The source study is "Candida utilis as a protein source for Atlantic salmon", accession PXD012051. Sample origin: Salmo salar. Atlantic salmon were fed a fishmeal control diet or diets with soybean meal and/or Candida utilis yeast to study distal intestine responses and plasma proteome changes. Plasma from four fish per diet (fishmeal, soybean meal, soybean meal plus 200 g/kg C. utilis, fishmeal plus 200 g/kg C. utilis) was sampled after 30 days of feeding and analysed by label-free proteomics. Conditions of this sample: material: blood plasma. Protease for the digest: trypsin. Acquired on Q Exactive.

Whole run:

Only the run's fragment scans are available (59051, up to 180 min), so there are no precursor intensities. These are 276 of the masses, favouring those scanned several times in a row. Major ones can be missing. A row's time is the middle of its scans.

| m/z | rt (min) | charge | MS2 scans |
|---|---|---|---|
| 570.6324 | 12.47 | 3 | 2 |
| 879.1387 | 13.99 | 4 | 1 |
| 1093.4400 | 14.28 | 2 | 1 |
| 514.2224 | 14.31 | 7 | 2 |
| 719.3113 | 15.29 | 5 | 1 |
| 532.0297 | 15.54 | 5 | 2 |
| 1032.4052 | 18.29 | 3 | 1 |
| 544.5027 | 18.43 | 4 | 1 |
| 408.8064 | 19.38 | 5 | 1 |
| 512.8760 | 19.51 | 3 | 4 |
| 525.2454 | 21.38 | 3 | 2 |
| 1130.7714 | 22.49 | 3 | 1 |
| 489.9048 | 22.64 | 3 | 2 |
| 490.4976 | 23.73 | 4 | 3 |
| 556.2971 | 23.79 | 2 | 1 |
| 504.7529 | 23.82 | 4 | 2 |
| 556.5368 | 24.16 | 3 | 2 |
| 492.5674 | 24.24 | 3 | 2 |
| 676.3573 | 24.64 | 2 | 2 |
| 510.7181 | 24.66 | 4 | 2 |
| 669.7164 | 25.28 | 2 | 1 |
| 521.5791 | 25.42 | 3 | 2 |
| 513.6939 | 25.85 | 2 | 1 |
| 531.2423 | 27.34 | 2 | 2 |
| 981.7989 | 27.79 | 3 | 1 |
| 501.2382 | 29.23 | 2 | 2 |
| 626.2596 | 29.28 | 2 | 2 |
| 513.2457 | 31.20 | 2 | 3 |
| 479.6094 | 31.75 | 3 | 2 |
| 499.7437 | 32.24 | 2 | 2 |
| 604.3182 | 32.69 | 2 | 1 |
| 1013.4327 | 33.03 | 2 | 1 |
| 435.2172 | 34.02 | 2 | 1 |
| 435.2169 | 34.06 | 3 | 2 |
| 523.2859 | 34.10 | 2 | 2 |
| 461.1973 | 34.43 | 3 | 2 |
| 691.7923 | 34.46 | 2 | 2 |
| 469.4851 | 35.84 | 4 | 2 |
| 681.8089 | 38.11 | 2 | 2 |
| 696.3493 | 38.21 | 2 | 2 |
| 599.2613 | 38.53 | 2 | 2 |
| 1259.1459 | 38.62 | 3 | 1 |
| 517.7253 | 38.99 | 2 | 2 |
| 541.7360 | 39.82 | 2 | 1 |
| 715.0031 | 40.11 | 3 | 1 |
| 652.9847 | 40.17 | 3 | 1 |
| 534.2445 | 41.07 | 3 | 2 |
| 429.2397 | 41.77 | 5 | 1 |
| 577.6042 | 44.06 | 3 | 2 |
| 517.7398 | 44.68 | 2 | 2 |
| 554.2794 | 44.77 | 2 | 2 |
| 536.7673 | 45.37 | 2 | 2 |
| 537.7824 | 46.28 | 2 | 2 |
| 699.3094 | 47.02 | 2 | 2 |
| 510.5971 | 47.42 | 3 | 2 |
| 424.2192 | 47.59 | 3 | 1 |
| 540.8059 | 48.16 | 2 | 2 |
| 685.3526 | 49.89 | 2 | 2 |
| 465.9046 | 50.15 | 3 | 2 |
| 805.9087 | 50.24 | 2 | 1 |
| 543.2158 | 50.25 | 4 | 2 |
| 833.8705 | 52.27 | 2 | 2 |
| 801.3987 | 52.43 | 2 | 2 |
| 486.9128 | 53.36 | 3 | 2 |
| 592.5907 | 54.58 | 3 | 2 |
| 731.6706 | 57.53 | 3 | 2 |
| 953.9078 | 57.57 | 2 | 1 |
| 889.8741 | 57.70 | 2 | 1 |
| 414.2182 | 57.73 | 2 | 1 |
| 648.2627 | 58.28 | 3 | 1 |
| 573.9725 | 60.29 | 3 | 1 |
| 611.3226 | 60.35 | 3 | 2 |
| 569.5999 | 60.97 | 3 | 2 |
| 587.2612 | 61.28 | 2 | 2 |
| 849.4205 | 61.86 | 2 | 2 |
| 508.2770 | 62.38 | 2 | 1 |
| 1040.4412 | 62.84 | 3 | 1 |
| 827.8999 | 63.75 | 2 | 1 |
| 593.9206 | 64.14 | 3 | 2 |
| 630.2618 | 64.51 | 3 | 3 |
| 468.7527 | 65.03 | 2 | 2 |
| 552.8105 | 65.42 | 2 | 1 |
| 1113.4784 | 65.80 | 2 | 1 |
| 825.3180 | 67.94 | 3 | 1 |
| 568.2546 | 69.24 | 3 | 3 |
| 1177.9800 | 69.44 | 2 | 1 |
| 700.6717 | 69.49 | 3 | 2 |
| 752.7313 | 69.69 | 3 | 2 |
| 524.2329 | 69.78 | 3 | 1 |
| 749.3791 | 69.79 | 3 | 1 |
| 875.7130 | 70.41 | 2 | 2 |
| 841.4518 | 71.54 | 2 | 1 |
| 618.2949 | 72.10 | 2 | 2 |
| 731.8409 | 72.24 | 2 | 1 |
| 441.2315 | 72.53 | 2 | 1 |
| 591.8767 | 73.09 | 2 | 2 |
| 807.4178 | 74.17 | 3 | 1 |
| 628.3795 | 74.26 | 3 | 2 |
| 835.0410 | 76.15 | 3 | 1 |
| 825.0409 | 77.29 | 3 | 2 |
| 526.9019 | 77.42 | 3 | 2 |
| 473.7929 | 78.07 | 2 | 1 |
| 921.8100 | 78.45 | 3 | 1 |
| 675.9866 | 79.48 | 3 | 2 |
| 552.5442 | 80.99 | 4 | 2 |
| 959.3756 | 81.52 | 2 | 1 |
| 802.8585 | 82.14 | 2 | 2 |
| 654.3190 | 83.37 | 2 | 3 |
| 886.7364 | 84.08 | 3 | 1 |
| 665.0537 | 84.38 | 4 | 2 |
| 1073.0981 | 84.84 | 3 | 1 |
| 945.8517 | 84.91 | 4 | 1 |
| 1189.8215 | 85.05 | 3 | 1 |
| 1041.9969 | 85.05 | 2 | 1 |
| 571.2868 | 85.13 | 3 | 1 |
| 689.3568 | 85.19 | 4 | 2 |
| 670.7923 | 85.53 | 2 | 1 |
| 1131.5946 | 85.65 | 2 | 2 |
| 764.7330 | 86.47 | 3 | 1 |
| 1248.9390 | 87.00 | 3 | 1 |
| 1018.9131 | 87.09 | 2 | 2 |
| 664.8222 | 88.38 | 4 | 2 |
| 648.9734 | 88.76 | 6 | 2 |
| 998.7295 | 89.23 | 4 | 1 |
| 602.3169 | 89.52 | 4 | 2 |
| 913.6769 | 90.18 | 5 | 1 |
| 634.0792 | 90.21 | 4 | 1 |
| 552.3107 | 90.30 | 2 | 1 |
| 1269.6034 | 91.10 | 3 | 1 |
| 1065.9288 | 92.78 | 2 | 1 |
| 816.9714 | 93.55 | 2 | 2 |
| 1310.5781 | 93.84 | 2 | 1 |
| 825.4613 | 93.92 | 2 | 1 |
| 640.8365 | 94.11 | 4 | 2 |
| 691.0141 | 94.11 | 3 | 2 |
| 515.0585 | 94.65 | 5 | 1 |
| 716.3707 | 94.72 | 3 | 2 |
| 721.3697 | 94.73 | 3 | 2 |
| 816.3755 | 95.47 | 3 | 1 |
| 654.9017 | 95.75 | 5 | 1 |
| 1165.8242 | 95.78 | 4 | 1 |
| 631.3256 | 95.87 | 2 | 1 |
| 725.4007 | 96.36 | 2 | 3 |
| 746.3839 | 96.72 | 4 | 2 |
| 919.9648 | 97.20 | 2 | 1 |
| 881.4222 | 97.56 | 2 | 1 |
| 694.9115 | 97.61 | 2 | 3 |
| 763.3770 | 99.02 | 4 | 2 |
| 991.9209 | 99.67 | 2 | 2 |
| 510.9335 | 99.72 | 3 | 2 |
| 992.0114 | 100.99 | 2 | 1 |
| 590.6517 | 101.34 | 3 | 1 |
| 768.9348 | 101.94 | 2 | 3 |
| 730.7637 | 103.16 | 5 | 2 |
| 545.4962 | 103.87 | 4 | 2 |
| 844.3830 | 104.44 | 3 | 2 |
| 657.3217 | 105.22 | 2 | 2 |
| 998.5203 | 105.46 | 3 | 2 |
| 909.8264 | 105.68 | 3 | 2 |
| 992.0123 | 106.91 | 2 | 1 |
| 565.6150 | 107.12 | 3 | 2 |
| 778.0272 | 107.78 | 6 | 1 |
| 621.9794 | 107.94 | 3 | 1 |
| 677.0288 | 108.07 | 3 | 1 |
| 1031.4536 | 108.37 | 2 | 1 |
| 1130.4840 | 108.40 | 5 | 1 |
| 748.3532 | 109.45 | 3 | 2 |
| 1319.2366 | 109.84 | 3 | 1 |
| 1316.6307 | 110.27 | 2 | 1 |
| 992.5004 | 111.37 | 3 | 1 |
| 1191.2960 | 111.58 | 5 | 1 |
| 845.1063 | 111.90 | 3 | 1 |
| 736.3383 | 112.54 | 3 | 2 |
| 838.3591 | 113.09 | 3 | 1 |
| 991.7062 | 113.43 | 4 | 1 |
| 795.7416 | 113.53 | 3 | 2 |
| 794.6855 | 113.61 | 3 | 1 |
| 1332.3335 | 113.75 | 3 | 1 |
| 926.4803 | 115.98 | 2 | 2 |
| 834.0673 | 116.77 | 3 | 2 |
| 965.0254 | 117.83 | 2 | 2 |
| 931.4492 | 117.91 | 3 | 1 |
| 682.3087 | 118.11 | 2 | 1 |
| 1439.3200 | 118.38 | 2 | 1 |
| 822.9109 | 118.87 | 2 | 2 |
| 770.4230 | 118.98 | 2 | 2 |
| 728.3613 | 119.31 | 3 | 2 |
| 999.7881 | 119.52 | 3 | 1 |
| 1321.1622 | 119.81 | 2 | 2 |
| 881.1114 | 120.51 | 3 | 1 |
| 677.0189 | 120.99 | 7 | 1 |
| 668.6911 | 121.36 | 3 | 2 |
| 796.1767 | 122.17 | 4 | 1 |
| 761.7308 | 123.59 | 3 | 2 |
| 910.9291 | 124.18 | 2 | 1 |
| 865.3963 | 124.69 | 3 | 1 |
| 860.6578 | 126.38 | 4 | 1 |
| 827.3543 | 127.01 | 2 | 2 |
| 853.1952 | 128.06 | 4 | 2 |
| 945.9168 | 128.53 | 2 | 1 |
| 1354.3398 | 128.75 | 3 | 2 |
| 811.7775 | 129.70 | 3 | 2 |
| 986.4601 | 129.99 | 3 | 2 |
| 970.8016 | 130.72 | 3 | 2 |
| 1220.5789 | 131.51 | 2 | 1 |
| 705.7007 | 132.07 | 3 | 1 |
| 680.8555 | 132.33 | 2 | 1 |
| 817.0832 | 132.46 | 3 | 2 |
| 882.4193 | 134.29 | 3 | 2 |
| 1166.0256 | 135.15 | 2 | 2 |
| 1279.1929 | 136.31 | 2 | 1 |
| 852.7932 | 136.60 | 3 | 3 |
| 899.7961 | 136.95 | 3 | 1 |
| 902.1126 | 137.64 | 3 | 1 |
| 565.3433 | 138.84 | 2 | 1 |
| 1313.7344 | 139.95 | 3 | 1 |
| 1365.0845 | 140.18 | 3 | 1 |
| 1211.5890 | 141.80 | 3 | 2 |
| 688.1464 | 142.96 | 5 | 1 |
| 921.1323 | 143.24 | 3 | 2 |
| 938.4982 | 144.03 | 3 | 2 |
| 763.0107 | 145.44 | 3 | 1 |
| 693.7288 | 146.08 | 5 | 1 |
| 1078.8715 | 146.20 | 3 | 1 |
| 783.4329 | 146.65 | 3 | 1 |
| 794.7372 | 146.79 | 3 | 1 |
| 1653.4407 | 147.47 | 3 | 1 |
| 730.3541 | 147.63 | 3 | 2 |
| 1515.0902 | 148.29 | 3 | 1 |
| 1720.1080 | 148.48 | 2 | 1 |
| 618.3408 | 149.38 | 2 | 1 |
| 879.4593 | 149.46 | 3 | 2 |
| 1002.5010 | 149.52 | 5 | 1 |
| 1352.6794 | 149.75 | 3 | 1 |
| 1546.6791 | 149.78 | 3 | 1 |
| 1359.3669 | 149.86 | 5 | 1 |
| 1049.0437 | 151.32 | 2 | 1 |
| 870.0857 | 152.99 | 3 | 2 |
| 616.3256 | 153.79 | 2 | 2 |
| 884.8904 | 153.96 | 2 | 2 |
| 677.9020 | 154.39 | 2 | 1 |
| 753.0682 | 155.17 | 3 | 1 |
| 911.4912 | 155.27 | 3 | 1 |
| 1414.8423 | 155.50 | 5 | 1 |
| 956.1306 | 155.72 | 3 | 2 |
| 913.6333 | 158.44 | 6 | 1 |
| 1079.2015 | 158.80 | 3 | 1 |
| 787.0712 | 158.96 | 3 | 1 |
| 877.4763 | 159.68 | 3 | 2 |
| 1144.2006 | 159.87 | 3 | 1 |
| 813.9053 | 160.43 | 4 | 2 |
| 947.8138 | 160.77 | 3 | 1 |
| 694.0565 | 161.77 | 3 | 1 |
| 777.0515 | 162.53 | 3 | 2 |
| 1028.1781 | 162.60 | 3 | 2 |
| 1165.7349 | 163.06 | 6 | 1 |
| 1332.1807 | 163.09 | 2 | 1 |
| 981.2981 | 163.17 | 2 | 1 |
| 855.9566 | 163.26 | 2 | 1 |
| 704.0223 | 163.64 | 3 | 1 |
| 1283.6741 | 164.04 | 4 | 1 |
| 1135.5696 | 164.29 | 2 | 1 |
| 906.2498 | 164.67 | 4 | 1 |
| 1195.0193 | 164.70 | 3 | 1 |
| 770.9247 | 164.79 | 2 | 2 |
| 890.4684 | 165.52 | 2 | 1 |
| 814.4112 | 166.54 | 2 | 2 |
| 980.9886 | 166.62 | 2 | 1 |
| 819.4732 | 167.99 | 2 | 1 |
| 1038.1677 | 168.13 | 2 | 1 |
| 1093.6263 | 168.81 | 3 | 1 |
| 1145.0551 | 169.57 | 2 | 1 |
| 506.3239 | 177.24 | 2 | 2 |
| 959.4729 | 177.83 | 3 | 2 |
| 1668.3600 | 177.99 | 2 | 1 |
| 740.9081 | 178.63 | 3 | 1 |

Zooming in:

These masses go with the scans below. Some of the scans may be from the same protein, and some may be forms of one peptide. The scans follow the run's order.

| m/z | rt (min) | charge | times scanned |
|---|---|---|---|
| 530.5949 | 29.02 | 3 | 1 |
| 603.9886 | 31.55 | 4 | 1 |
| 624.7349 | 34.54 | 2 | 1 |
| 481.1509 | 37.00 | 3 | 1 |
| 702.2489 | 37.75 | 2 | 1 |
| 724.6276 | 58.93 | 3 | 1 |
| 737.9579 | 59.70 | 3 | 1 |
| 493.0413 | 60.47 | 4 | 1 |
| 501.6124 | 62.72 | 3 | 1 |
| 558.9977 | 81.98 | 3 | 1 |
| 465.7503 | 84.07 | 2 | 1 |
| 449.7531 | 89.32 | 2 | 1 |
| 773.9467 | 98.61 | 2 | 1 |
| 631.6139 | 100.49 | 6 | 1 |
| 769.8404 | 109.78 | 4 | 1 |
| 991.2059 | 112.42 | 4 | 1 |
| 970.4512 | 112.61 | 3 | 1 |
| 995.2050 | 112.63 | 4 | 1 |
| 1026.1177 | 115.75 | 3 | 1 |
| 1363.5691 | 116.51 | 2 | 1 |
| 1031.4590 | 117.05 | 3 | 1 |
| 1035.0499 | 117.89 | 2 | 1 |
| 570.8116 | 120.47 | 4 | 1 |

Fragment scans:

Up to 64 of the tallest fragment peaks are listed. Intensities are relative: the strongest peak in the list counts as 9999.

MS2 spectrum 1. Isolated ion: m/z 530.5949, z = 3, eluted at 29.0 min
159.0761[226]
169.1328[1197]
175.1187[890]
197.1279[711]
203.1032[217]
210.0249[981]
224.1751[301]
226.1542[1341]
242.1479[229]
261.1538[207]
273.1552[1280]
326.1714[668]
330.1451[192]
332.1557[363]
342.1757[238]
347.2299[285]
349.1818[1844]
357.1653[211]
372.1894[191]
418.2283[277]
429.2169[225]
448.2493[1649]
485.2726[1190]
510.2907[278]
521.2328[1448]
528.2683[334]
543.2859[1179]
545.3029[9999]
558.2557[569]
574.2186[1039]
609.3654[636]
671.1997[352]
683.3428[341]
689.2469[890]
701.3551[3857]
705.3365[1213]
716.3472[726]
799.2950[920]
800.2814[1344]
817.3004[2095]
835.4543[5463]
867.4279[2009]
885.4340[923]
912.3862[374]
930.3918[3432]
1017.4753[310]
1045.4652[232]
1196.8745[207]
Best match: GTGIRTDPSC[+57.0215]PVSSR [very strong, 99%]
Ions assigned:
y1 +R	175.1187
y3 +SS	349.1818
y4 +V	448.2493
y5 +P	545.3029
y5 2+	273.1552
y6 +C[+57.0215]	705.3365
y13 2+	716.3472
b2 +GT	159.0761
b7	701.3551
b9 +PS	885.4340
b10 +C[+57.0215]	1045.4652
y3-NH3	332.1557
b7-H2O	683.3428
b7-H2O 2+	342.1757
b9-H2O	867.4279
a10	1017.4753
int(PV-CO)	169.1328
int(PV)	197.1279

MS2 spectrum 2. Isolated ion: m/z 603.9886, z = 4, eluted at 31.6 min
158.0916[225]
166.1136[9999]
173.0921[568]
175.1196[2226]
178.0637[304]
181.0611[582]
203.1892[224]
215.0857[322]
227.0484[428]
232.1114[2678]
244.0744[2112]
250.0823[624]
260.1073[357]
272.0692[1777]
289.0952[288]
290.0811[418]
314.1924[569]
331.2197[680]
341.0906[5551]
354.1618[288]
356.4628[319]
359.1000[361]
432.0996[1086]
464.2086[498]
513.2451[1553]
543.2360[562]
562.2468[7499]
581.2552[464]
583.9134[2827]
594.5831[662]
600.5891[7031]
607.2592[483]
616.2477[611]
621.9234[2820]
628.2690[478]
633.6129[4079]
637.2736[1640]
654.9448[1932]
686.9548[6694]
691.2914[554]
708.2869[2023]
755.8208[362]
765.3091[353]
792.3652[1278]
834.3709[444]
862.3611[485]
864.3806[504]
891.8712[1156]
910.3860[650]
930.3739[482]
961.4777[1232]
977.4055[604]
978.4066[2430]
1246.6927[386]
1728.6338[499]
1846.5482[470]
Best match: EC[+57.0215]C[+57.0215]VDGM[+15.9949]RDNTMGYTC[+57.0215]DRR at M+1 [strong, 85%]
Ions assigned:
y1 +R	175.1196
y2 +R	331.2197
y2 2+	166.1136
y5 2+ +TC[+57.0215]D	354.1618
y7 2+ +GY	464.2086
y10 2+ +NTM	637.2736
y15 3+	621.9234
y16 3+ +V	654.9448
y17 3+ +C[+57.0215]	708.2869
b2 +EC[+57.0215]	290.0811
y1-NH3	158.0916
y2-NH3	314.1924
y7-NH3	910.3860
y10-H2O 2+	628.2690
b2-H2O	272.0692
b3-H2O	432.0996

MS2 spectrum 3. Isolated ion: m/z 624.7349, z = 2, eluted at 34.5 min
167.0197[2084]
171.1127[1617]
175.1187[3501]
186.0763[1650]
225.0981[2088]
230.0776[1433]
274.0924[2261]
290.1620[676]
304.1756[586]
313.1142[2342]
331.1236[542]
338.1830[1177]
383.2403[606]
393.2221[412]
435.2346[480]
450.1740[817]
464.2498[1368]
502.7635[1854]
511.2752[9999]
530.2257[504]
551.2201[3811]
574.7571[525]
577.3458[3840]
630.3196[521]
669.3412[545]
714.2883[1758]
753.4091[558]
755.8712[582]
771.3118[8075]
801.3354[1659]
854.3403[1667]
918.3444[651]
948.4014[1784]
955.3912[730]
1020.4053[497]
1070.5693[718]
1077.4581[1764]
Best match: DNTM[+15.9949]GYTC[+57.0215]DR [very strong, 99%]
Ions assigned:
y1 +R	175.1187
y3 +C[+57.0215]D	450.1740
y4 +T	551.2201
y5 +Y	714.2883
y6 +G	771.3118
y7 +M[+15.9949]	918.3444
b2 +DN	230.0776
b3 +T	331.1236
y7-CH4SO	854.3403
y8-CH4SO	955.3912
b3-H2O	313.1142

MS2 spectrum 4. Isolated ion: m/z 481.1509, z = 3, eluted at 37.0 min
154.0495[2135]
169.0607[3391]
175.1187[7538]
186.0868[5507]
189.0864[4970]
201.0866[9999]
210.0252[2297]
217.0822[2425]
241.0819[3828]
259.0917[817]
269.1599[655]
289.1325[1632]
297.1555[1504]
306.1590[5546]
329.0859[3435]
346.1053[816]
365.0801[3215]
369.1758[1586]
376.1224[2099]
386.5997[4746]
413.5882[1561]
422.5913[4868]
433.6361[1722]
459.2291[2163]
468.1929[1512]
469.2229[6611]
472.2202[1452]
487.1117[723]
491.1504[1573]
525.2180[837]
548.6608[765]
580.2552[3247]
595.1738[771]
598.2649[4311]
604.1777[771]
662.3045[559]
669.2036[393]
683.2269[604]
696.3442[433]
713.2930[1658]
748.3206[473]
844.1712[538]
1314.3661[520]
Best match: SEEDDDDEYMR + a calcium ion in place of two protons (+37.947 Da) (site open) [strong, 90%]
Ions assigned:
y1 +R	175.1187
y2 +M	306.1590
y3 +Y	469.2229
y4 +E	598.2649
y5 +D	713.2930
y6 2+ +D[+37.9469]	433.6361
y7 2+ +D	491.1504
y8 2+ +D	548.6608
b2 +SE	217.0822
b7	844.1712
y2-NH3	289.1325
y4-H2O	580.2552
y9-H2O 2+	604.1777
a2	189.0864
int(EE-H2O)	241.0819
int(EE)	259.0917

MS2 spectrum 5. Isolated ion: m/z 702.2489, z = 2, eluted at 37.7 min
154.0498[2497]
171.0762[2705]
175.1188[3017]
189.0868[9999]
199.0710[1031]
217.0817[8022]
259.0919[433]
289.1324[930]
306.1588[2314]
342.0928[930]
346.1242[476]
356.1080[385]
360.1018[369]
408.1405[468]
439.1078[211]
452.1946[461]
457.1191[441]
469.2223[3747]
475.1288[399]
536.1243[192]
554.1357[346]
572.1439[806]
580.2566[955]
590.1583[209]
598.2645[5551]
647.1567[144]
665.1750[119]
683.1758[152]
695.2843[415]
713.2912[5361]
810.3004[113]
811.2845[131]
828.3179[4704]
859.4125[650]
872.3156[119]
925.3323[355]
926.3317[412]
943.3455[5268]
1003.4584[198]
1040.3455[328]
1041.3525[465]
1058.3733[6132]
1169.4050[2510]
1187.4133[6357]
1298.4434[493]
Against scan 4, the neutral mass is about 37.95 Da lighter. Shared peaks include that scan's b2, y1, y2, y3, y4 and y5.
Best match: SEEDDDDEYMR [very strong, 99%]
Ions assigned:
y1 +R	175.1188
y2 +M	306.1588
y3 +Y	469.2223
y4 +E	598.2645
y5 +D	713.2912
y6 +D	828.3179
y7 +D	943.3455
y8 +D	1058.3733
y9 +E	1187.4133
b2 +SE	217.0817
b3 +E	346.1242
y2-NH3	289.1324
y3-NH3	452.1946
y4-H2O	580.2566
y5-H2O	695.2843
y6-H2O	810.3004
y6-NH3	811.2845
y7-H2O	925.3323
y8-NH3	1041.3525
y9-H2O	1169.4050
y10-H2O	1298.4434
b2-H2O	199.0710
a2	189.0868
int(EE)	259.0919
int(EDD-H2O)	342.0928
int(EDD)	360.1018
int(DEY)	408.1405
int(EDDD)	475.1288
y7-H2O iso1	926.3317

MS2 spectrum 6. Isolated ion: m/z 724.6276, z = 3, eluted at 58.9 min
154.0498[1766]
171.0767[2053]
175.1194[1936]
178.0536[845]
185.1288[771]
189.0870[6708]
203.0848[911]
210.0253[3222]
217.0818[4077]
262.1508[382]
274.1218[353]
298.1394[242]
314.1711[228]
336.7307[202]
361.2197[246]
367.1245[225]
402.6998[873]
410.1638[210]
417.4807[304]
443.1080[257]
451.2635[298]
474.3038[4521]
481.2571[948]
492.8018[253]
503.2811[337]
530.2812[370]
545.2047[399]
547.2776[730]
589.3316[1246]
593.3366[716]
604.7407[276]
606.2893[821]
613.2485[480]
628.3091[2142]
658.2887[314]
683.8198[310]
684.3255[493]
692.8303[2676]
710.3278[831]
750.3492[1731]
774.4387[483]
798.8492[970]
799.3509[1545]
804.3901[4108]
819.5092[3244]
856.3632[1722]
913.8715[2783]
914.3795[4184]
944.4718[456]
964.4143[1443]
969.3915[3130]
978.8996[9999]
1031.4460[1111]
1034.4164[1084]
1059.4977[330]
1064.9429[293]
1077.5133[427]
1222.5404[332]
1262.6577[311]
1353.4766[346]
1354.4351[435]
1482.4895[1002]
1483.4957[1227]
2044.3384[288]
Against scan 4, this peptide measures about 730.43 Da heavier. Recurring here: that scan's b2 and y1. Shifted by that mass, divided by the ion's charge: that scan's y6 2+ to 798.8492 (y13 2+ here), y7 2+ to 856.3632 (y14 2+ here), y8 2+ to 913.8715 (y15 2+ here).
Best match: SEEDDD[-18.0106]DEYMRSEDIVSR [strong, 85%]
Ions assigned:
y1 +R	175.1194
y2 +S	262.1508
y3 +V	361.2197
y4 +I	474.3038
y5 +D	589.3316
y8 2+ +RSE	481.2571
y10 2+ +YM	628.3091
y11 2+ +E	692.8303
y12 2+ +D	750.3492
y13 2+ +D[-18.0106]	798.8492
y14 2+ +D	856.3632
y15 2+ +D	913.8715
b2 +SE	217.0818
y8-NH3	944.4718
y11-H2O 2+	683.8198
y16-H2O 2+	969.3915
y17-NH3 2+	1034.4164
a2	189.0870
int(DDD[-18.0106]D)	443.1080
y11-H2O 2+ iso1	684.3255
y13 2+ iso1	799.3509
y15 2+ iso1	914.3795

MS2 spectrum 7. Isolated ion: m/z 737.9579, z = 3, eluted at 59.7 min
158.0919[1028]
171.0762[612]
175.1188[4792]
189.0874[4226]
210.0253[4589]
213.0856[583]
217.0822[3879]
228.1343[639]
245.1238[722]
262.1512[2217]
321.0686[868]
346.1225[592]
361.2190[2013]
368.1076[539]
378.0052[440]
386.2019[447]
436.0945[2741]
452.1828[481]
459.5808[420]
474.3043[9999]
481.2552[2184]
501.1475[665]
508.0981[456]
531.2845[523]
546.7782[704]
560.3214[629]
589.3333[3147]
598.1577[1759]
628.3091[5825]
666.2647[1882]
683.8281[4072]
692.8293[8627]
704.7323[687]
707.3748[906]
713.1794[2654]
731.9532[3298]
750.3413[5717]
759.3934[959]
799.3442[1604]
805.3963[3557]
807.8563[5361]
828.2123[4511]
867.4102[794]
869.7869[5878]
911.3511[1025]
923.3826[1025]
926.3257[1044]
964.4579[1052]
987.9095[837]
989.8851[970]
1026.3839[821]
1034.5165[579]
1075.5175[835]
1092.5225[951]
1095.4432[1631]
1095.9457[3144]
Relative to scan 6, this peptide measures about 39.99 Da heavier. Recurring here: scan 6's y2, y3, y4, y5, y8 2+, y10 2+, y11 2+ and y12 2+.
Best match: SEEDDDDEYMRSEDIVSR with a sodium ion in place of a proton (+21.982 Da) (unlocalised) [strong, 90%]
Ions assigned:
y1 +R	175.1188
y2 +S	262.1512
y3 +V	361.2190
y4 +I	474.3043
y5 +D	589.3333
y7 +SE	805.3963
y8 2+ +R	481.2552
y9 2+ +M	546.7782
y10 2+ +Y	628.3091
y11 2+ +E	692.8293
y12 2+ +D	750.3413
y13 2+ +D	807.8563
b2 +SE	217.0822
b3 +E	346.1225
b5 +D[+21.9819]D	598.1577
b6 +D	713.1794
b7 +D	828.2123
b14 2+	869.7869
b15 2+ +I	926.3257
y1-NH3	158.0919
y2-NH3	245.1238
y9-NH3	1075.5175
y11-H2O 2+	683.8281
y13-NH3 2+	799.3442
y16-NH3 2+	989.8851
a2	189.0874
parent-H2O 3+	731.9532

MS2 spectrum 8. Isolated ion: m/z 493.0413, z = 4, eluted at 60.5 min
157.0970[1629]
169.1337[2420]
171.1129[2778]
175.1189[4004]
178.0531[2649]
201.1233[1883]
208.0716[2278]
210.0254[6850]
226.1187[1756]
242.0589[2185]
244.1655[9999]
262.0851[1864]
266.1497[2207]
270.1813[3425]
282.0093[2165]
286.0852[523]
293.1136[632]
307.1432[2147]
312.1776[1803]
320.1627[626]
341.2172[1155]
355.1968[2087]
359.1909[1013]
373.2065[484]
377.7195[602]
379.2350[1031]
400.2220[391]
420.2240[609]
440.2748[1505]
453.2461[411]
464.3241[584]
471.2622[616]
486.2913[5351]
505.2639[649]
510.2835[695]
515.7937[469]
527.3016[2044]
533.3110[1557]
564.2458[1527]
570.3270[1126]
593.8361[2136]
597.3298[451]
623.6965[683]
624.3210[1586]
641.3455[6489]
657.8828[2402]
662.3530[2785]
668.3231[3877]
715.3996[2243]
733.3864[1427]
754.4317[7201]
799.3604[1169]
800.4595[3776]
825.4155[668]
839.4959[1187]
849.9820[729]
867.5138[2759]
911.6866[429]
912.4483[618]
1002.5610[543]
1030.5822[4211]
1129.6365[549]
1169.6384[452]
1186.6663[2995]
Best match: VGLVAVDKGVYILNSKHR at M+1 [very strong, 99%]
Ions assigned:
y1 +R	175.1189
y2 +H	312.1776
y3 +K	440.2748
y4 +S	527.3016
y5 +N	641.3455
y6 +L	754.4317
y6 2+	377.7195
y7 +I	867.5138
y8 +Y	1030.5822
y8 2+	515.7937
y9 +V	1129.6365
y10 +G	1186.6663
y10 2+	593.8361
y11 2+ +K	657.8828
y12 2+ +D	715.3996
y13 3+ +V	510.2835
y14 2+ +A	800.4595
y15 2+ +V	849.9820
y17 3+ +GL	623.6965
b2 +VG	157.0970
b3 +L	270.1813
b9	839.4959
y5-NH3	624.3210
y10-NH3	1169.6384
int(GL)	171.1129
int(GVY)	320.1627
int(ILN)	341.2172
int(VDKG)	400.2220

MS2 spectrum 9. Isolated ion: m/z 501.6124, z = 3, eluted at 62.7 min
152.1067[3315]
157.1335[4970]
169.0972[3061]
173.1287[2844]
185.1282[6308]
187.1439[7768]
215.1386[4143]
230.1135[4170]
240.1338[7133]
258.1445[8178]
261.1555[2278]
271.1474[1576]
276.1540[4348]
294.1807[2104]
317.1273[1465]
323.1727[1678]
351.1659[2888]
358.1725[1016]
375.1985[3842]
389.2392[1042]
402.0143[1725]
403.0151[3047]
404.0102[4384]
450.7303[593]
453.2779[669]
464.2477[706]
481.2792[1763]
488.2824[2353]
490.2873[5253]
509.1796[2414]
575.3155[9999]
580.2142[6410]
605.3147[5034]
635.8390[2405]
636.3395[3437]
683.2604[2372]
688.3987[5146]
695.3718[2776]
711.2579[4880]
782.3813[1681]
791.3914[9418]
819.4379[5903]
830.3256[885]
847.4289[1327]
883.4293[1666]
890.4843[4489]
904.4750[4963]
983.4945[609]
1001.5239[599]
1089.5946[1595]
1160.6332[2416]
Best match: LTQAK[+57.0215]IWDTIEK [strong, 90%]
Ions assigned:
y2 +EK	276.1540
y3 +I	389.2392
y4 +T	490.2873
y5 +D	605.3147
y6 +W	791.3914
y7 +I	904.4750
y8 +K[+57.0215]	1089.5946
y9 +A	1160.6332
y11 2+ +TQ	695.3718
b2 +LT	215.1386
y2-H2O	258.1445
y10-H2O 2+	635.8390
y10-NH3 2+	636.3395
a2	187.1439

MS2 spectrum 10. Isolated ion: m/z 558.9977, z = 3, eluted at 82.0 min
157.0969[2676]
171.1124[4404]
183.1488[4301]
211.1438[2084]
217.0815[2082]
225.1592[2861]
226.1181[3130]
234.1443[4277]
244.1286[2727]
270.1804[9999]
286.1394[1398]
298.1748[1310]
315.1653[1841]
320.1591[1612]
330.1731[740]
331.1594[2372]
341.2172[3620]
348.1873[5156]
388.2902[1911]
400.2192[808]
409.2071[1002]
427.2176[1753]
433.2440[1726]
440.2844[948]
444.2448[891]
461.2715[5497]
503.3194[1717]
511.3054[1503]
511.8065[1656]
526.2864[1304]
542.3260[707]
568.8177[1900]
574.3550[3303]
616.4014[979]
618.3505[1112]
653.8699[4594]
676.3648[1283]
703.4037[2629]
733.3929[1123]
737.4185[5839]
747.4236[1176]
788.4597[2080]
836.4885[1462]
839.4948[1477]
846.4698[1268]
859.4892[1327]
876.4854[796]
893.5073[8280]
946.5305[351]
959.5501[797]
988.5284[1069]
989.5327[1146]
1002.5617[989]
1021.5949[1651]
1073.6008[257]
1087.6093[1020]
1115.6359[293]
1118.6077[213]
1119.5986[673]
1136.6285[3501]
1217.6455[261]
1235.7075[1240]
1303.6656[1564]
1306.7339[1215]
Best match: VGLVAVDKGVYILNSK [very strong, 99%]
Ions assigned:
y2 +SK	234.1443
y3 +N	348.1873
y4 +L	461.2715
y5 +I	574.3550
y6 +Y	737.4185
y7 +V	836.4885
y8 +G	893.5073
y9 +K	1021.5949
y9 2+	511.3054
y10 +D	1136.6285
y10 2+	568.8177
y11 +V	1235.7075
y11 2+	618.3505
y12 +A	1306.7339
y12 2+	653.8699
y13 2+ +V	703.4037
y15 2+ +GL	788.4597
b2 +VG	157.0969
b3 +L	270.1804
b5 +VA	440.2844
b9	839.4948
y3-H2O	330.1731
y3-NH3	331.1594
y4-NH3	444.2448
y8-NH3	876.4854
y10-NH3	1119.5986
int(GL)	171.1124
int(DK)	244.1286
int(AVD)	286.1394
int(LNS)	315.1653
int(GVY)	320.1591
int(ILN)	341.2172
int(VDKG)	400.2192
int(GVYI)	433.2440
y9 2+ iso1	511.8065

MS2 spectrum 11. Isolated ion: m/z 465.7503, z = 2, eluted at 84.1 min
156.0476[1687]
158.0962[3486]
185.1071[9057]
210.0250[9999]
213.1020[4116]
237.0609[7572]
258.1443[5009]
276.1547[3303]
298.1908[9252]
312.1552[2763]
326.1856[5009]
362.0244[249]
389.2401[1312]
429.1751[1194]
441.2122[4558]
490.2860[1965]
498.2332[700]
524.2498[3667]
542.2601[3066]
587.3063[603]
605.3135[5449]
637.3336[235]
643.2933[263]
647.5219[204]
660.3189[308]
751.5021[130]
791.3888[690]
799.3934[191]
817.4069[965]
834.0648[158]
Relative to scan 9, the neutral mass is about 572.33 Da lighter. Recurring here: scan 9's y2, y3, y4, y5 and y6.
Best match: [+26.0157]-IWDTIEK [strong, 90%]
Ions assigned:
y2 +EK	276.1547
y3 +I	389.2401
y4 +T	490.2860
y5 +D	605.3135
y6 +W	791.3888
b2 +[+26.0157]-IW	326.1856
b3 +D	441.2122
b4 +T	542.2601
y2-H2O	258.1443
y5-H2O	587.3063
b4-H2O	524.2498
b5-H2O	637.3336
a2	298.1908

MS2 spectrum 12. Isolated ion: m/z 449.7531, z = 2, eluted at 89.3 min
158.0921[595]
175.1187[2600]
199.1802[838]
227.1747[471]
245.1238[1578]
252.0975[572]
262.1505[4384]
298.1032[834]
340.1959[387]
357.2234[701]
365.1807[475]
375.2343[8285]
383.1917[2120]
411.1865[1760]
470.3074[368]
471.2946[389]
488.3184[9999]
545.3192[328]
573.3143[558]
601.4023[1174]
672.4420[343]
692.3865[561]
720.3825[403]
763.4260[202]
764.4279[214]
Best match: [-17.0265]-QDALLLSR [very strong, 99%]
Ions assigned:
y1 +R	175.1187
y2 +S	262.1505
y3 +L	375.2343
y4 +L	488.3184
y5 +L	601.4023
y6 +A	672.4420
b3 +[-17.0265]-QDA	298.1032
b4 +L	411.1865
y1-NH3	158.0921
y2-NH3	245.1238
y3-H2O	357.2234
y4-H2O	470.3074
y4-NH3	471.2946
a4	383.1917
int(LL-CO)	199.1802
int(LL)	227.1747

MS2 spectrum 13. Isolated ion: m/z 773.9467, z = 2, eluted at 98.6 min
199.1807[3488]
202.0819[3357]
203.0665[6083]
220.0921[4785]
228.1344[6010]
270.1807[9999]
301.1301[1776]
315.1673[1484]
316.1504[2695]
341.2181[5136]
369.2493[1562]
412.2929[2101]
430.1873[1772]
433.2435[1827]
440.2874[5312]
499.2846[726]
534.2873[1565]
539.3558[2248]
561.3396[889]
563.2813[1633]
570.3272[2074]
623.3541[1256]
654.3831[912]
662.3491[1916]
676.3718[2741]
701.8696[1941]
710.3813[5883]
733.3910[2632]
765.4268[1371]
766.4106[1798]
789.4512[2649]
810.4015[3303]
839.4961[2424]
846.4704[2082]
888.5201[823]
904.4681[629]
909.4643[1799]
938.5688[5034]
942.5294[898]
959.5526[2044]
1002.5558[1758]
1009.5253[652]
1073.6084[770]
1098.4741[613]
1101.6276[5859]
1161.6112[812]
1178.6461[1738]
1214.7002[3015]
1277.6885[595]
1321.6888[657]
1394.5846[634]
Compared with scan 10, the neutral mass is about 128.09 Da lighter. Recurring here: scan 10's b3, b5 and b9. Shifted by that mass: that scan's y3 to 220.0921 (y2 here), y12 to 1178.6461 (y11 here).
Best match: VGLVAVDKGVYILNS [very strong, 99%]
Ions assigned:
y2 +NS	220.0921
y11	1178.6461
b3 +VGL	270.1807
b4 +V	369.2493
b5 +A	440.2874
b6 +V	539.3558
b7 +D	654.3831
b9 +KG	839.4961
b10 +V	938.5688
b11 +Y	1101.6276
b12 +I	1214.7002
y2-H2O	202.0819
y2-NH3	203.0665
y3-H2O	315.1673
y3-NH3	316.1504
y11-NH3	1161.6112
a5	412.2929
int(LN)	228.1344
int(ILN)	341.2181
int(GVYI)	433.2435

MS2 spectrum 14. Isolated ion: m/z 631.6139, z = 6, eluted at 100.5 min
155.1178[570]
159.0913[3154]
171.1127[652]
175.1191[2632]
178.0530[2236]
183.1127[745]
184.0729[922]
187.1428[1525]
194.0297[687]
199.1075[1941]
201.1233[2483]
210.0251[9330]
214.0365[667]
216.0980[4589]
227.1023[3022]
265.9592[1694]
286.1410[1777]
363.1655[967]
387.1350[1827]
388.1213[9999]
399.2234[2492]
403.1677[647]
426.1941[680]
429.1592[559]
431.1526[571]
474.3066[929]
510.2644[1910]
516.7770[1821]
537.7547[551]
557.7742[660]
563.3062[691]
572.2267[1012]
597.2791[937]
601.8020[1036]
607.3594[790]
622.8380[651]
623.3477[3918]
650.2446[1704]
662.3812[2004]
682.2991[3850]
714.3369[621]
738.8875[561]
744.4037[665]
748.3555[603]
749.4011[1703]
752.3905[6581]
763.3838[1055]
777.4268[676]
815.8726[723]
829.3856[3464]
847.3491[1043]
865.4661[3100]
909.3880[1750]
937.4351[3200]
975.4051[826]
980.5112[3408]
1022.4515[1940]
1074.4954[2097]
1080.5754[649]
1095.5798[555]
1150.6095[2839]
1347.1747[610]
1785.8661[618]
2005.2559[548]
Best match: SQFPESWMWEDTTLPEC[+57.0215]PDQDKHC[+57.0215]DSTSVIR at M+3 [strong, 90%]
Ions assigned:
y1 +R	175.1191
y4 +SVI	474.3066
y6 +ST	662.3812
y8 +C[+57.0215]D	937.4351
y9 +H	1074.4954
y9 2+	537.7547
y10 2+ +K	601.8020
y14 2+	829.3856
y15 2+ +C[+57.0215]	909.3880
y17 2+ +PE	1022.4515
b2 +SQ	216.0980
b3 +F	363.1655
y12-H2O 2+	714.3369
b5-NH3	572.2267
b8-H2O	975.4051
int(PEC[+57.0215])	387.1350
int(KHC[+57.0215])	426.1941
imm(W)	159.0913

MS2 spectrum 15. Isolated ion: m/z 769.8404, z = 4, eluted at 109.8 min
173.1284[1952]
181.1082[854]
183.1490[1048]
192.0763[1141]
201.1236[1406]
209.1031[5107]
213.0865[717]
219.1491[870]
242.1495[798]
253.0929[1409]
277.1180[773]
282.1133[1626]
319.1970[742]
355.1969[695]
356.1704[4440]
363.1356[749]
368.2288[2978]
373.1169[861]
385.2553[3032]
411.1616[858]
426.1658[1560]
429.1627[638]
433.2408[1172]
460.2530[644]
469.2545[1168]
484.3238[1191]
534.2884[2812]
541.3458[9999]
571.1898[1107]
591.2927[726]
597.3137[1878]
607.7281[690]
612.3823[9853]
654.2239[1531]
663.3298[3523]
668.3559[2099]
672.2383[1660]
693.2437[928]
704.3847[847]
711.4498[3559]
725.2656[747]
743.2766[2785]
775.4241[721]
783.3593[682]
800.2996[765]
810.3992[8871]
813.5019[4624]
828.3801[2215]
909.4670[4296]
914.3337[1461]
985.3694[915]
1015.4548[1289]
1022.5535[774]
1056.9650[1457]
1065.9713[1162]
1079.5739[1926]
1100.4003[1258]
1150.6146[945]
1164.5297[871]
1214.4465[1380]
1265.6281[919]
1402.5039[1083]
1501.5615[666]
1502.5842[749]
Best match: HDTGC[+57.0215]TAGGGADNMGVFYDAGLVFETNTAK [very strong, 99%]
Ions assigned:
y3 +TAK	319.1970
y4 +N	433.2408
y5 +T	534.2884
y6 +E	663.3298
y7 +F	810.3992
y8 +V	909.4670
y9 +L	1022.5535
y10 +G	1079.5739
y11 +A	1150.6146
y12 +D	1265.6281
b2 +HD	253.0929
b4 +TG	411.1616
b5 +C[+57.0215]	571.1898
b6 +T	672.2383
b7 +A	743.2766
b8 +G	800.2996
b9 2+ +G	429.1627
b10 +G	914.3337
b11 +A	985.3694
b12 +D	1100.4003
b13 +N	1214.4465
b13 2+	607.7281
b15 +MG	1402.5039
b16 +V	1501.5615
y2-NH3	201.1236
b6-H2O	654.2239
b7-H2O	725.2656
b7-H2O 2+	363.1356
b15-NH3 2+	693.2437
int(AGL)	242.1495
int(FYD)	426.1658

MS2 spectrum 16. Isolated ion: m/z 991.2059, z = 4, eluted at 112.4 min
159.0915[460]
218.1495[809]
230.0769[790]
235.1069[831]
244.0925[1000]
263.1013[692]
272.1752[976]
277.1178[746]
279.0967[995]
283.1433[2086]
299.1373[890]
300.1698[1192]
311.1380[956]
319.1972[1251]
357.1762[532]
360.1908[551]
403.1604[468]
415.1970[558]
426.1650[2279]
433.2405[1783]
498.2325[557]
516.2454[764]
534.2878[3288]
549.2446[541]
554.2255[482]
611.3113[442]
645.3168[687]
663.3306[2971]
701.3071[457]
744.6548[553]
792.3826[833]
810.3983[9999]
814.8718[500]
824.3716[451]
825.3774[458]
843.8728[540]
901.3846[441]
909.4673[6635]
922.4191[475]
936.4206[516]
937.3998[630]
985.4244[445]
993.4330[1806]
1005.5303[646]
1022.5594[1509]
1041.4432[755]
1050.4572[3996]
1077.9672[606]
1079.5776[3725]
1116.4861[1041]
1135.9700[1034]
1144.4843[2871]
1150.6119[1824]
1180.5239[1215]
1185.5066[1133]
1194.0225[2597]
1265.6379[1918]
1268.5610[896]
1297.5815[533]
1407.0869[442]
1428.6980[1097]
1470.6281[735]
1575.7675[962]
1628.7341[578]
Relative to scan 15, the neutral mass is about 885.46 Da heavier. The peaks in common include that scan's y5, y6, y7, y8, y9, y10, y11 and y12. Moved by the same mass, divided by the ion's charge: that scan's b7 to 1628.7341 (b14 here), b13 2+ to 1050.4572 (b20 2+ here).
Best match: IWDTIEKHDTGC[+57.0215]TAGGGADNMGVFYDAGLVFETNTAK [very strong, 99%]
Ions assigned:
y2 +AK	218.1495
y3 +T	319.1972
y4 +N	433.2405
y5 +T	534.2878
y6 +E	663.3306
y7 +F	810.3983
y8 +V	909.4673
y9 +L	1022.5594
y10 +G	1079.5776
y11 +A	1150.6119
y12 +D	1265.6379
y13 +Y	1428.6980
y14 +F	1575.7675
b2 +IW	300.1698
b3 +D	415.1970
b4 +T	516.2454
b14	1628.7341
b14 2+	814.8718
b19 2+	993.4330
b20 2+ +N	1050.4572
b22 2+ +MG	1144.4843
b23 2+ +V	1194.0225
b28 2+	1470.6281
y6-H2O	645.3168
y7-H2O	792.3826
b4-H2O	498.2325
b20-H2O 2+	1041.4432
b22-NH3 2+	1135.9700
b23-NH3 2+	1185.5066
a2	272.1752
int(DN)	230.0769
int(GAD)	244.0925
int(FE)	277.1178
int(YD)	279.0967
int(FY-CO)	283.1433
int(FY)	311.1380
int(DAGL)	357.1762
int(WDT)	403.1604
int(FYD)	426.1650
imm(W)	159.0915

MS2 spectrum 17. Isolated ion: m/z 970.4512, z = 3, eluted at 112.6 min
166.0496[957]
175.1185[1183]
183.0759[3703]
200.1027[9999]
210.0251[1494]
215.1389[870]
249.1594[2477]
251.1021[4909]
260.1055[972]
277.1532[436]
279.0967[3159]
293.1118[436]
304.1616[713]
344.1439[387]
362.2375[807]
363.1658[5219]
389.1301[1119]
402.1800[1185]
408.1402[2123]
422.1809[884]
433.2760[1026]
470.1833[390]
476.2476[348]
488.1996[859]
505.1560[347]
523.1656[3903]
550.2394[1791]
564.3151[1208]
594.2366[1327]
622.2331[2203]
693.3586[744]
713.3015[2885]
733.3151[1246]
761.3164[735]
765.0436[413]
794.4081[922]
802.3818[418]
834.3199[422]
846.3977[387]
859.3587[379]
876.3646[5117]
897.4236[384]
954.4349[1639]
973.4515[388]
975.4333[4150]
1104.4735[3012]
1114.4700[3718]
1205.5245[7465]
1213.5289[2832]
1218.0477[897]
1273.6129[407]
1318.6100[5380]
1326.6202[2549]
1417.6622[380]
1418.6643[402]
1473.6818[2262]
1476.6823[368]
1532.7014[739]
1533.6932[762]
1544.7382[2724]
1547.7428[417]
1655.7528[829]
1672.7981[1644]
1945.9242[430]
Best match: AQYITDGDVC[+57.0215]IQAFLVC[+57.0215]C[+57.0215]TEMASKK at M+1 [strong, 95%]
Ions assigned:
y3 +SKK	362.2375
y4 +A	433.2760
y5 +M	564.3151
y6 +E	693.3586
y7 +T	794.4081
y8 +C[+57.0215]	954.4349
y9 +C[+57.0215]	1114.4700
y10 +V	1213.5289
y11 +L	1326.6202
y12 +F	1473.6818
y13 +A	1544.7382
y14 +Q	1672.7981
y16 +C[+57.0215]I	1945.9242
y16 2+	973.4515
b2 +AQ	200.1027
b3 +Y	363.1658
b4 +I	476.2476
y14-NH3	1655.7528
b2-NH3	183.0759
int(TDGD)	389.1301
int(C[+57.0215]IQ)	402.1800

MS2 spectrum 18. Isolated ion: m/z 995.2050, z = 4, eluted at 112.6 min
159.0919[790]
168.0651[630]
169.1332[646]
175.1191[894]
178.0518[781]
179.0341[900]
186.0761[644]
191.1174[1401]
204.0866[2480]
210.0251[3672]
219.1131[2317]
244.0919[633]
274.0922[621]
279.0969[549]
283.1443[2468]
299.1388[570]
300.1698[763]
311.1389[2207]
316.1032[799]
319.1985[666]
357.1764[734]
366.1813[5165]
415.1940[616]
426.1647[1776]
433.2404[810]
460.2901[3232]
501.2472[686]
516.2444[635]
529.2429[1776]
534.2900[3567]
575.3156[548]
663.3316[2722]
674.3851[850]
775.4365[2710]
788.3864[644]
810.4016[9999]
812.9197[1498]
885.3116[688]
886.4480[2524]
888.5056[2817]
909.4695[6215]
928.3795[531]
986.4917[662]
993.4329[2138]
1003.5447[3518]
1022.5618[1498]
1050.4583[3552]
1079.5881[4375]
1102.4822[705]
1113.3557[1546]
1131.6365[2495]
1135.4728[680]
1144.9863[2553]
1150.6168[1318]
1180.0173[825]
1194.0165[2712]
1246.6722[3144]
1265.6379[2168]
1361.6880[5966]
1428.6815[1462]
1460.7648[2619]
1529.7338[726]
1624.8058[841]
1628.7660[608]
Relative to scan 16, this peptide measures about 16.00 Da heavier. Shared peaks include that scan's y6, y7, y8, y9, y10, y11, y12 and y13.
Best match: IWDTIEKHDTGC[+57.0215]TAGGGADNM[+15.9949]GVFYDAGLVFETNTAK [very strong, 99%]
Ions assigned:
y3 +TAK	319.1985
y4 +N	433.2404
y5 +T	534.2900
y6 +E	663.3316
y7 +F	810.4016
y8 +V	909.4695
y9 +L	1022.5618
y10 +G	1079.5881
y11 +A	1150.6168
y12 +D	1265.6379
y13 +Y	1428.6815
y14 2+ +F	788.3864
b2 +IW	300.1698
b3 +D	415.1940
b4 +T	516.2444
b14	1628.7660
b19 2+	993.4329
b20 2+ +N	1050.4583
int(GAD)	244.0919
int(DAGL)	357.1764
int(FYD)	426.1647
imm(W)	159.0919

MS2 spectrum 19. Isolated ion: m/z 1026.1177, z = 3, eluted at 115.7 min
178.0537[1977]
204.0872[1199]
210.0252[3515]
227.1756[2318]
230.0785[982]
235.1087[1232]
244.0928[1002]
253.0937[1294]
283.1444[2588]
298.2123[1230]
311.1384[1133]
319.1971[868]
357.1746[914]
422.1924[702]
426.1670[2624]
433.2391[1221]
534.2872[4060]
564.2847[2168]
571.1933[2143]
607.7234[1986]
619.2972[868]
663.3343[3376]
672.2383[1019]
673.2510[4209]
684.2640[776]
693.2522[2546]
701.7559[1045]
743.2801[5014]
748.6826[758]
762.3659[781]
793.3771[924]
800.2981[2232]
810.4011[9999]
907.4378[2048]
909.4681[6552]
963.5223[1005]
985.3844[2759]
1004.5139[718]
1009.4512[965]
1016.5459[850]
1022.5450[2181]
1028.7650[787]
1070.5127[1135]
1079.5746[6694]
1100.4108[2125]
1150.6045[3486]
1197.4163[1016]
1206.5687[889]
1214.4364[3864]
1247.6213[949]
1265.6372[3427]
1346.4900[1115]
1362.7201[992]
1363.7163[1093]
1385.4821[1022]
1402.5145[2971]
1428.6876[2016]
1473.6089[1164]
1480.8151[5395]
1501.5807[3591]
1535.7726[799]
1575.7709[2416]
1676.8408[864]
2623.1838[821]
Same neutral mass as scan 15, at another charge, but 6 min later. The peaks in common include scan 15's y5, y6, y7, y8, y9, y10, y11 and y12.
Best match: HDTGC[+57.0215]TAGGGADNMGVFYDAGLVFETNTAK [very strong, 99%]
Ions assigned:
y3 +TAK	319.1971
y4 +N	433.2391
y5 +T	534.2872
y6 +E	663.3343
y7 +F	810.4011
y8 +V	909.4681
y9 +L	1022.5450
y10 +G	1079.5746
y11 +A	1150.6045
y12 +D	1265.6372
y13 +Y	1428.6876
y14 +F	1575.7709
b2 +HD	253.0937
b5 +TGC[+57.0215]	571.1933
b6 +T	672.2383
b7 +A	743.2801
b8 +G	800.2981
b11 +GGA	985.3844
b12 +D	1100.4108
b13 +N	1214.4364
b13 2+	607.7234
b14 2+ +M	673.2510
b15 +G	1402.5145
b15 2+	701.7559
b16 +V	1501.5807
y7-NH3	793.3771
y12-H2O	1247.6213
b13-NH3	1197.4163
b15-NH3	1385.4821
b15-NH3 2+	693.2522
int(DN)	230.0785
int(GAD)	244.0928
int(FY-CO)	283.1444
int(FY)	311.1384
int(DAGL)	357.1746
int(FYD)	426.1670

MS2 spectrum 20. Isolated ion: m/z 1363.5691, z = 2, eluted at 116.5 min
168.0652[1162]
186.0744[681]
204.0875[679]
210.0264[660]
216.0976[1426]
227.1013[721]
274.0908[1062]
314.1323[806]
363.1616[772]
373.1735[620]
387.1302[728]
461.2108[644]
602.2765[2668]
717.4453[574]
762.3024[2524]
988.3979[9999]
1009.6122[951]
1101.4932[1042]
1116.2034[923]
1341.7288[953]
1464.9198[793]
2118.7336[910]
Best match: SQFPESWMWEDTTLPEC[+57.0215]PDQDK [strong, 90%]
Ions assigned:
y5	602.2765
y6 +C[+57.0215]	762.3024
y8 +PE	988.3979
y9 +L	1101.4932
b2 +SQ	216.0976
b3 +F	363.1616
y3-NH3	373.1735
int(PE)	227.1013
int(PES)	314.1323
int(PEC[+57.0215])	387.1302

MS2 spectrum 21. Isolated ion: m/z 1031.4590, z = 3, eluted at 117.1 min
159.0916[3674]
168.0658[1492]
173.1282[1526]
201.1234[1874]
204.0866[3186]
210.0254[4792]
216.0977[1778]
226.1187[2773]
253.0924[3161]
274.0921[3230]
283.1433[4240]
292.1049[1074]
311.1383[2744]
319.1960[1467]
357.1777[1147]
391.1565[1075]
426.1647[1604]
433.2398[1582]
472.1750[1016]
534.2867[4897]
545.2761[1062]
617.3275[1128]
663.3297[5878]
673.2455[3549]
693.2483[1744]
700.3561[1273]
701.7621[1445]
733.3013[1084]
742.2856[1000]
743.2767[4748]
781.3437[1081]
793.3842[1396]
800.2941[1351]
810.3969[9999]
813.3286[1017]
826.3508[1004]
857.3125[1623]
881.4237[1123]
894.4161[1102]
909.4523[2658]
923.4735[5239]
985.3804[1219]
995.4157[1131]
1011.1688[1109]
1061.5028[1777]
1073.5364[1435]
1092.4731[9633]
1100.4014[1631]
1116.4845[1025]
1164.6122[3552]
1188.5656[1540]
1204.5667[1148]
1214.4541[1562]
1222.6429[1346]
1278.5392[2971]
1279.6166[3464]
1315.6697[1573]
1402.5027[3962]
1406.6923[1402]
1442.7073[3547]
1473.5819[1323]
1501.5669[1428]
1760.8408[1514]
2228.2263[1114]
Relative to scan 15, the neutral mass is about 16.02 Da heavier. Shared peaks include scan 15's b11, b12, b13, y3, y4, y5, y6 and y7.
Best match: HDTGC[+57.0215]TAGGGADNM[+15.9949]GVFYDAGLVFETNTAK [strong, 90%]
Ions assigned:
y3 +TAK	319.1960
y4 +N	433.2398
y5 +T	534.2867
y6 +E	663.3297
y7 +F	810.3969
b2 +HD	253.0924
b7	743.2767
b8 +G	800.2941
b9 +G	857.3125
b11 +GA	985.3804
b12 +D	1100.4014
b13 +N	1214.4541
y2-NH3	201.1234
int(DAGL)	357.1777
int(FYD)	426.1647

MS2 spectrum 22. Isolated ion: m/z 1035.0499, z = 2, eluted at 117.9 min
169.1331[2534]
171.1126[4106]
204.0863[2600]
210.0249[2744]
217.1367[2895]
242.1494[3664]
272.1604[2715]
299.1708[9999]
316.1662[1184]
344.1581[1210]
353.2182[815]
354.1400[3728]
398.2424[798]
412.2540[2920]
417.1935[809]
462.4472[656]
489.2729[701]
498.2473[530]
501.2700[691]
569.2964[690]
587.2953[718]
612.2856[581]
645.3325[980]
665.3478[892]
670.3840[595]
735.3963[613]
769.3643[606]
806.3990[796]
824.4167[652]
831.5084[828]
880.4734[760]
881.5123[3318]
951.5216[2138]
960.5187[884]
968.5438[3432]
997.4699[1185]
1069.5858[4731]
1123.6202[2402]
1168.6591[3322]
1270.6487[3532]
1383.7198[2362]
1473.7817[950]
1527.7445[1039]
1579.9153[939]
Best match: AVTISDVITSMASKYNGLAK [strong, 90%]
Ions assigned:
y8	880.4734
y9 +A	951.5216
y12 +TSM	1270.6487
y13 +I	1383.7198
b2 +AV	171.1126
b3 +T	272.1604
b6 +ISD	587.2953
b6-H2O	569.2964
int(GLA)	242.1494
int(TISD)	417.1935

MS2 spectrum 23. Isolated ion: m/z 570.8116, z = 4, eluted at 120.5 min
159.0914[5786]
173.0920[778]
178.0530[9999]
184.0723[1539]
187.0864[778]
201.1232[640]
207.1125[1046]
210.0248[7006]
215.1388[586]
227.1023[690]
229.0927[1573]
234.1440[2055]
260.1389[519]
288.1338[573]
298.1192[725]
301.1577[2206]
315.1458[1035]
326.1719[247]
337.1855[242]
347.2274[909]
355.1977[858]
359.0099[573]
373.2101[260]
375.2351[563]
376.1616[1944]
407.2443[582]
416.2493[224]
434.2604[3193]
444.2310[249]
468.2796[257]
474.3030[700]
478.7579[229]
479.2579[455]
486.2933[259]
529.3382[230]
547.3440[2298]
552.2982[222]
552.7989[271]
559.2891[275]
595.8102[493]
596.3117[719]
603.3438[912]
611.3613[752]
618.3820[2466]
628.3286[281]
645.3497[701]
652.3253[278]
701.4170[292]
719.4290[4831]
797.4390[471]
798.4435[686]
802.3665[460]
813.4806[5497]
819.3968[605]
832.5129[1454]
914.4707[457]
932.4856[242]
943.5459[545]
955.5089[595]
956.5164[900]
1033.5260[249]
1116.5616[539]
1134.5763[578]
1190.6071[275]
Best match: NNFLKDSITTWQITAISLSK [very strong, 99%]
Ions assigned:
y2 +SK	234.1440
y3 +L	347.2274
y4 +S	434.2604
y5 +I	547.3440
y6 +A	618.3820
y7 +T	719.4290
y8 +I	832.5129
b2 +NN	229.0927
b3 +F	376.1616
b7	819.3968
b8 +I	932.4856
b9 +T	1033.5260
b10 +T	1134.5763
y4-H2O	416.2493
y5-H2O	529.3382
y7-H2O	701.4170
y9-NH3	943.5459
b7-NH3	802.3665
b8-H2O	914.4707
b10-H2O	1116.5616
b11-NH3 2+	652.3253
int(TA)	173.0920
int(SI)	201.1232
int(IT)	215.1388
int(TW-CO)	260.1389
int(TW)	288.1338
int(WQ)	315.1458
int(TAIS)	373.2101
imm(W)	159.0914
Another precursor seems to contribute: SGQFNLPEIVSFGTWHVVTR/4 at m/z 569.30, with y3 375.2351, y4 474.3030, y5 611.3613, y6 797.4390, y8 955.5089

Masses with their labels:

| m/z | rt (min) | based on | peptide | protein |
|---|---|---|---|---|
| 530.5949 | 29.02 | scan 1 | GTGIRTDPSC[+57.0215]PVSSR | Complement C3 (A0A1S3QRL5) |
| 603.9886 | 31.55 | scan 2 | EC[+57.0215]C[+57.0215]VDGM[+15.9949]RDNTMGYTC[+57.0215]DRR at M+1 | Complement C3 (A0A1S3QRL5) |
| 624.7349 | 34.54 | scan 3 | DNTM[+15.9949]GYTC[+57.0215]DR | Complement C3 (A0A1S3QRL5) |
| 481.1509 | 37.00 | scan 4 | SEEDDDDEYMR with a calcium ion in place of two protons (+37.947 Da); the site is not settled | Complement C3 (A0A1S3QRL5) |
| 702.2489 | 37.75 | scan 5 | SEEDDDDEYMR | Complement C3 (A0A1S3QRL5) |
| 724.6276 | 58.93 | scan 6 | SEEDDD[-18.0106]DEYMRSEDIVSR | Complement C3 (A0A1S3QRL5) |
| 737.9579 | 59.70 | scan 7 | SEEDDDDEYMRSEDIVSR plus a sodium ion in place of a proton (+21.982 Da), site not determined | Complement C3 (A0A1S3QRL5) |
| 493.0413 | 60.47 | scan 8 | VGLVAVDKGVYILNSKHR at M+1 | Complement C3 (A0A1S3QRL5) |
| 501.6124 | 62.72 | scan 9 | LTQAK[+57.0215]IWDTIEK | Complement C3 (A0A1S3QRL5) |
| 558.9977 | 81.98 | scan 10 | VGLVAVDKGVYILNSK | Complement C3 (A0A1S3QRL5) |
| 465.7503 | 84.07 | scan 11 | [+26.0157]-IWDTIEK | Complement C3 (A0A1S3QRL5) |
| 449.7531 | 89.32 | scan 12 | [-17.0265]-QDALLLSR | Complement C3 (A0A1S3QRL5) |
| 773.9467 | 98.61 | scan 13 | VGLVAVDKGVYILNS | Complement C3 (A0A1S3QRL5) |
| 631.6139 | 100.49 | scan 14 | SQFPESWMWEDTTLPEC[+57.0215]PDQDKHC[+57.0215]DSTSVIR at M+3 | Complement C3 (A0A1S3QRL5) |
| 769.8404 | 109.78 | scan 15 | HDTGC[+57.0215]TAGGGADNMGVFYDAGLVFETNTAK | Complement C3 (A0A1S3QRL5) |
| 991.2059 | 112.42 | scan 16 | IWDTIEKHDTGC[+57.0215]TAGGGADNMGVFYDAGLVFETNTAK | Complement C3 (A0A1S3QRL5) |
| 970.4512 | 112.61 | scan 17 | AQYITDGDVC[+57.0215]IQAFLVC[+57.0215]C[+57.0215]TEMASKK at M+1 | Complement C3 (A0A1S3QRL5) |
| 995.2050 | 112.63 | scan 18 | IWDTIEKHDTGC[+57.0215]TAGGGADNM[+15.9949]GVFYDAGLVFETNTAK | Complement C3 (A0A1S3QRL5) |
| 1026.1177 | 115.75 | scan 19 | HDTGC[+57.0215]TAGGGADNMGVFYDAGLVFETNTAK | Complement C3 (A0A1S3QRL5) |
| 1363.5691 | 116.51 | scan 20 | SQFPESWMWEDTTLPEC[+57.0215]PDQDK | Complement C3 (A0A1S3QRL5) |
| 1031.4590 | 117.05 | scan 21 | HDTGC[+57.0215]TAGGGADNM[+15.9949]GVFYDAGLVFETNTAK | Complement C3 (A0A1S3QRL5) |
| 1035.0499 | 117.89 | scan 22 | AVTISDVITSMASKYNGLAK | Complement C3 (A0A1S3QRL5) |
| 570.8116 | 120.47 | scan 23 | NNFLKDSITTWQITAISLSK | Complement C3 (A0A1S3QRL5) |

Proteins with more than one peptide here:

- Scans 1, 2, 3, 4, 5, 6, 7, 8, 9, 10, 11, 12, 13, 14, 15, 16, 17, 18, 19, 20, 21, 22 and 23: 18 peptides of Complement C3 (LOC106595495, A0A1S3QRL5). These scans cover residues 594-668, 672-735 and 740-816 of its 1664 residues.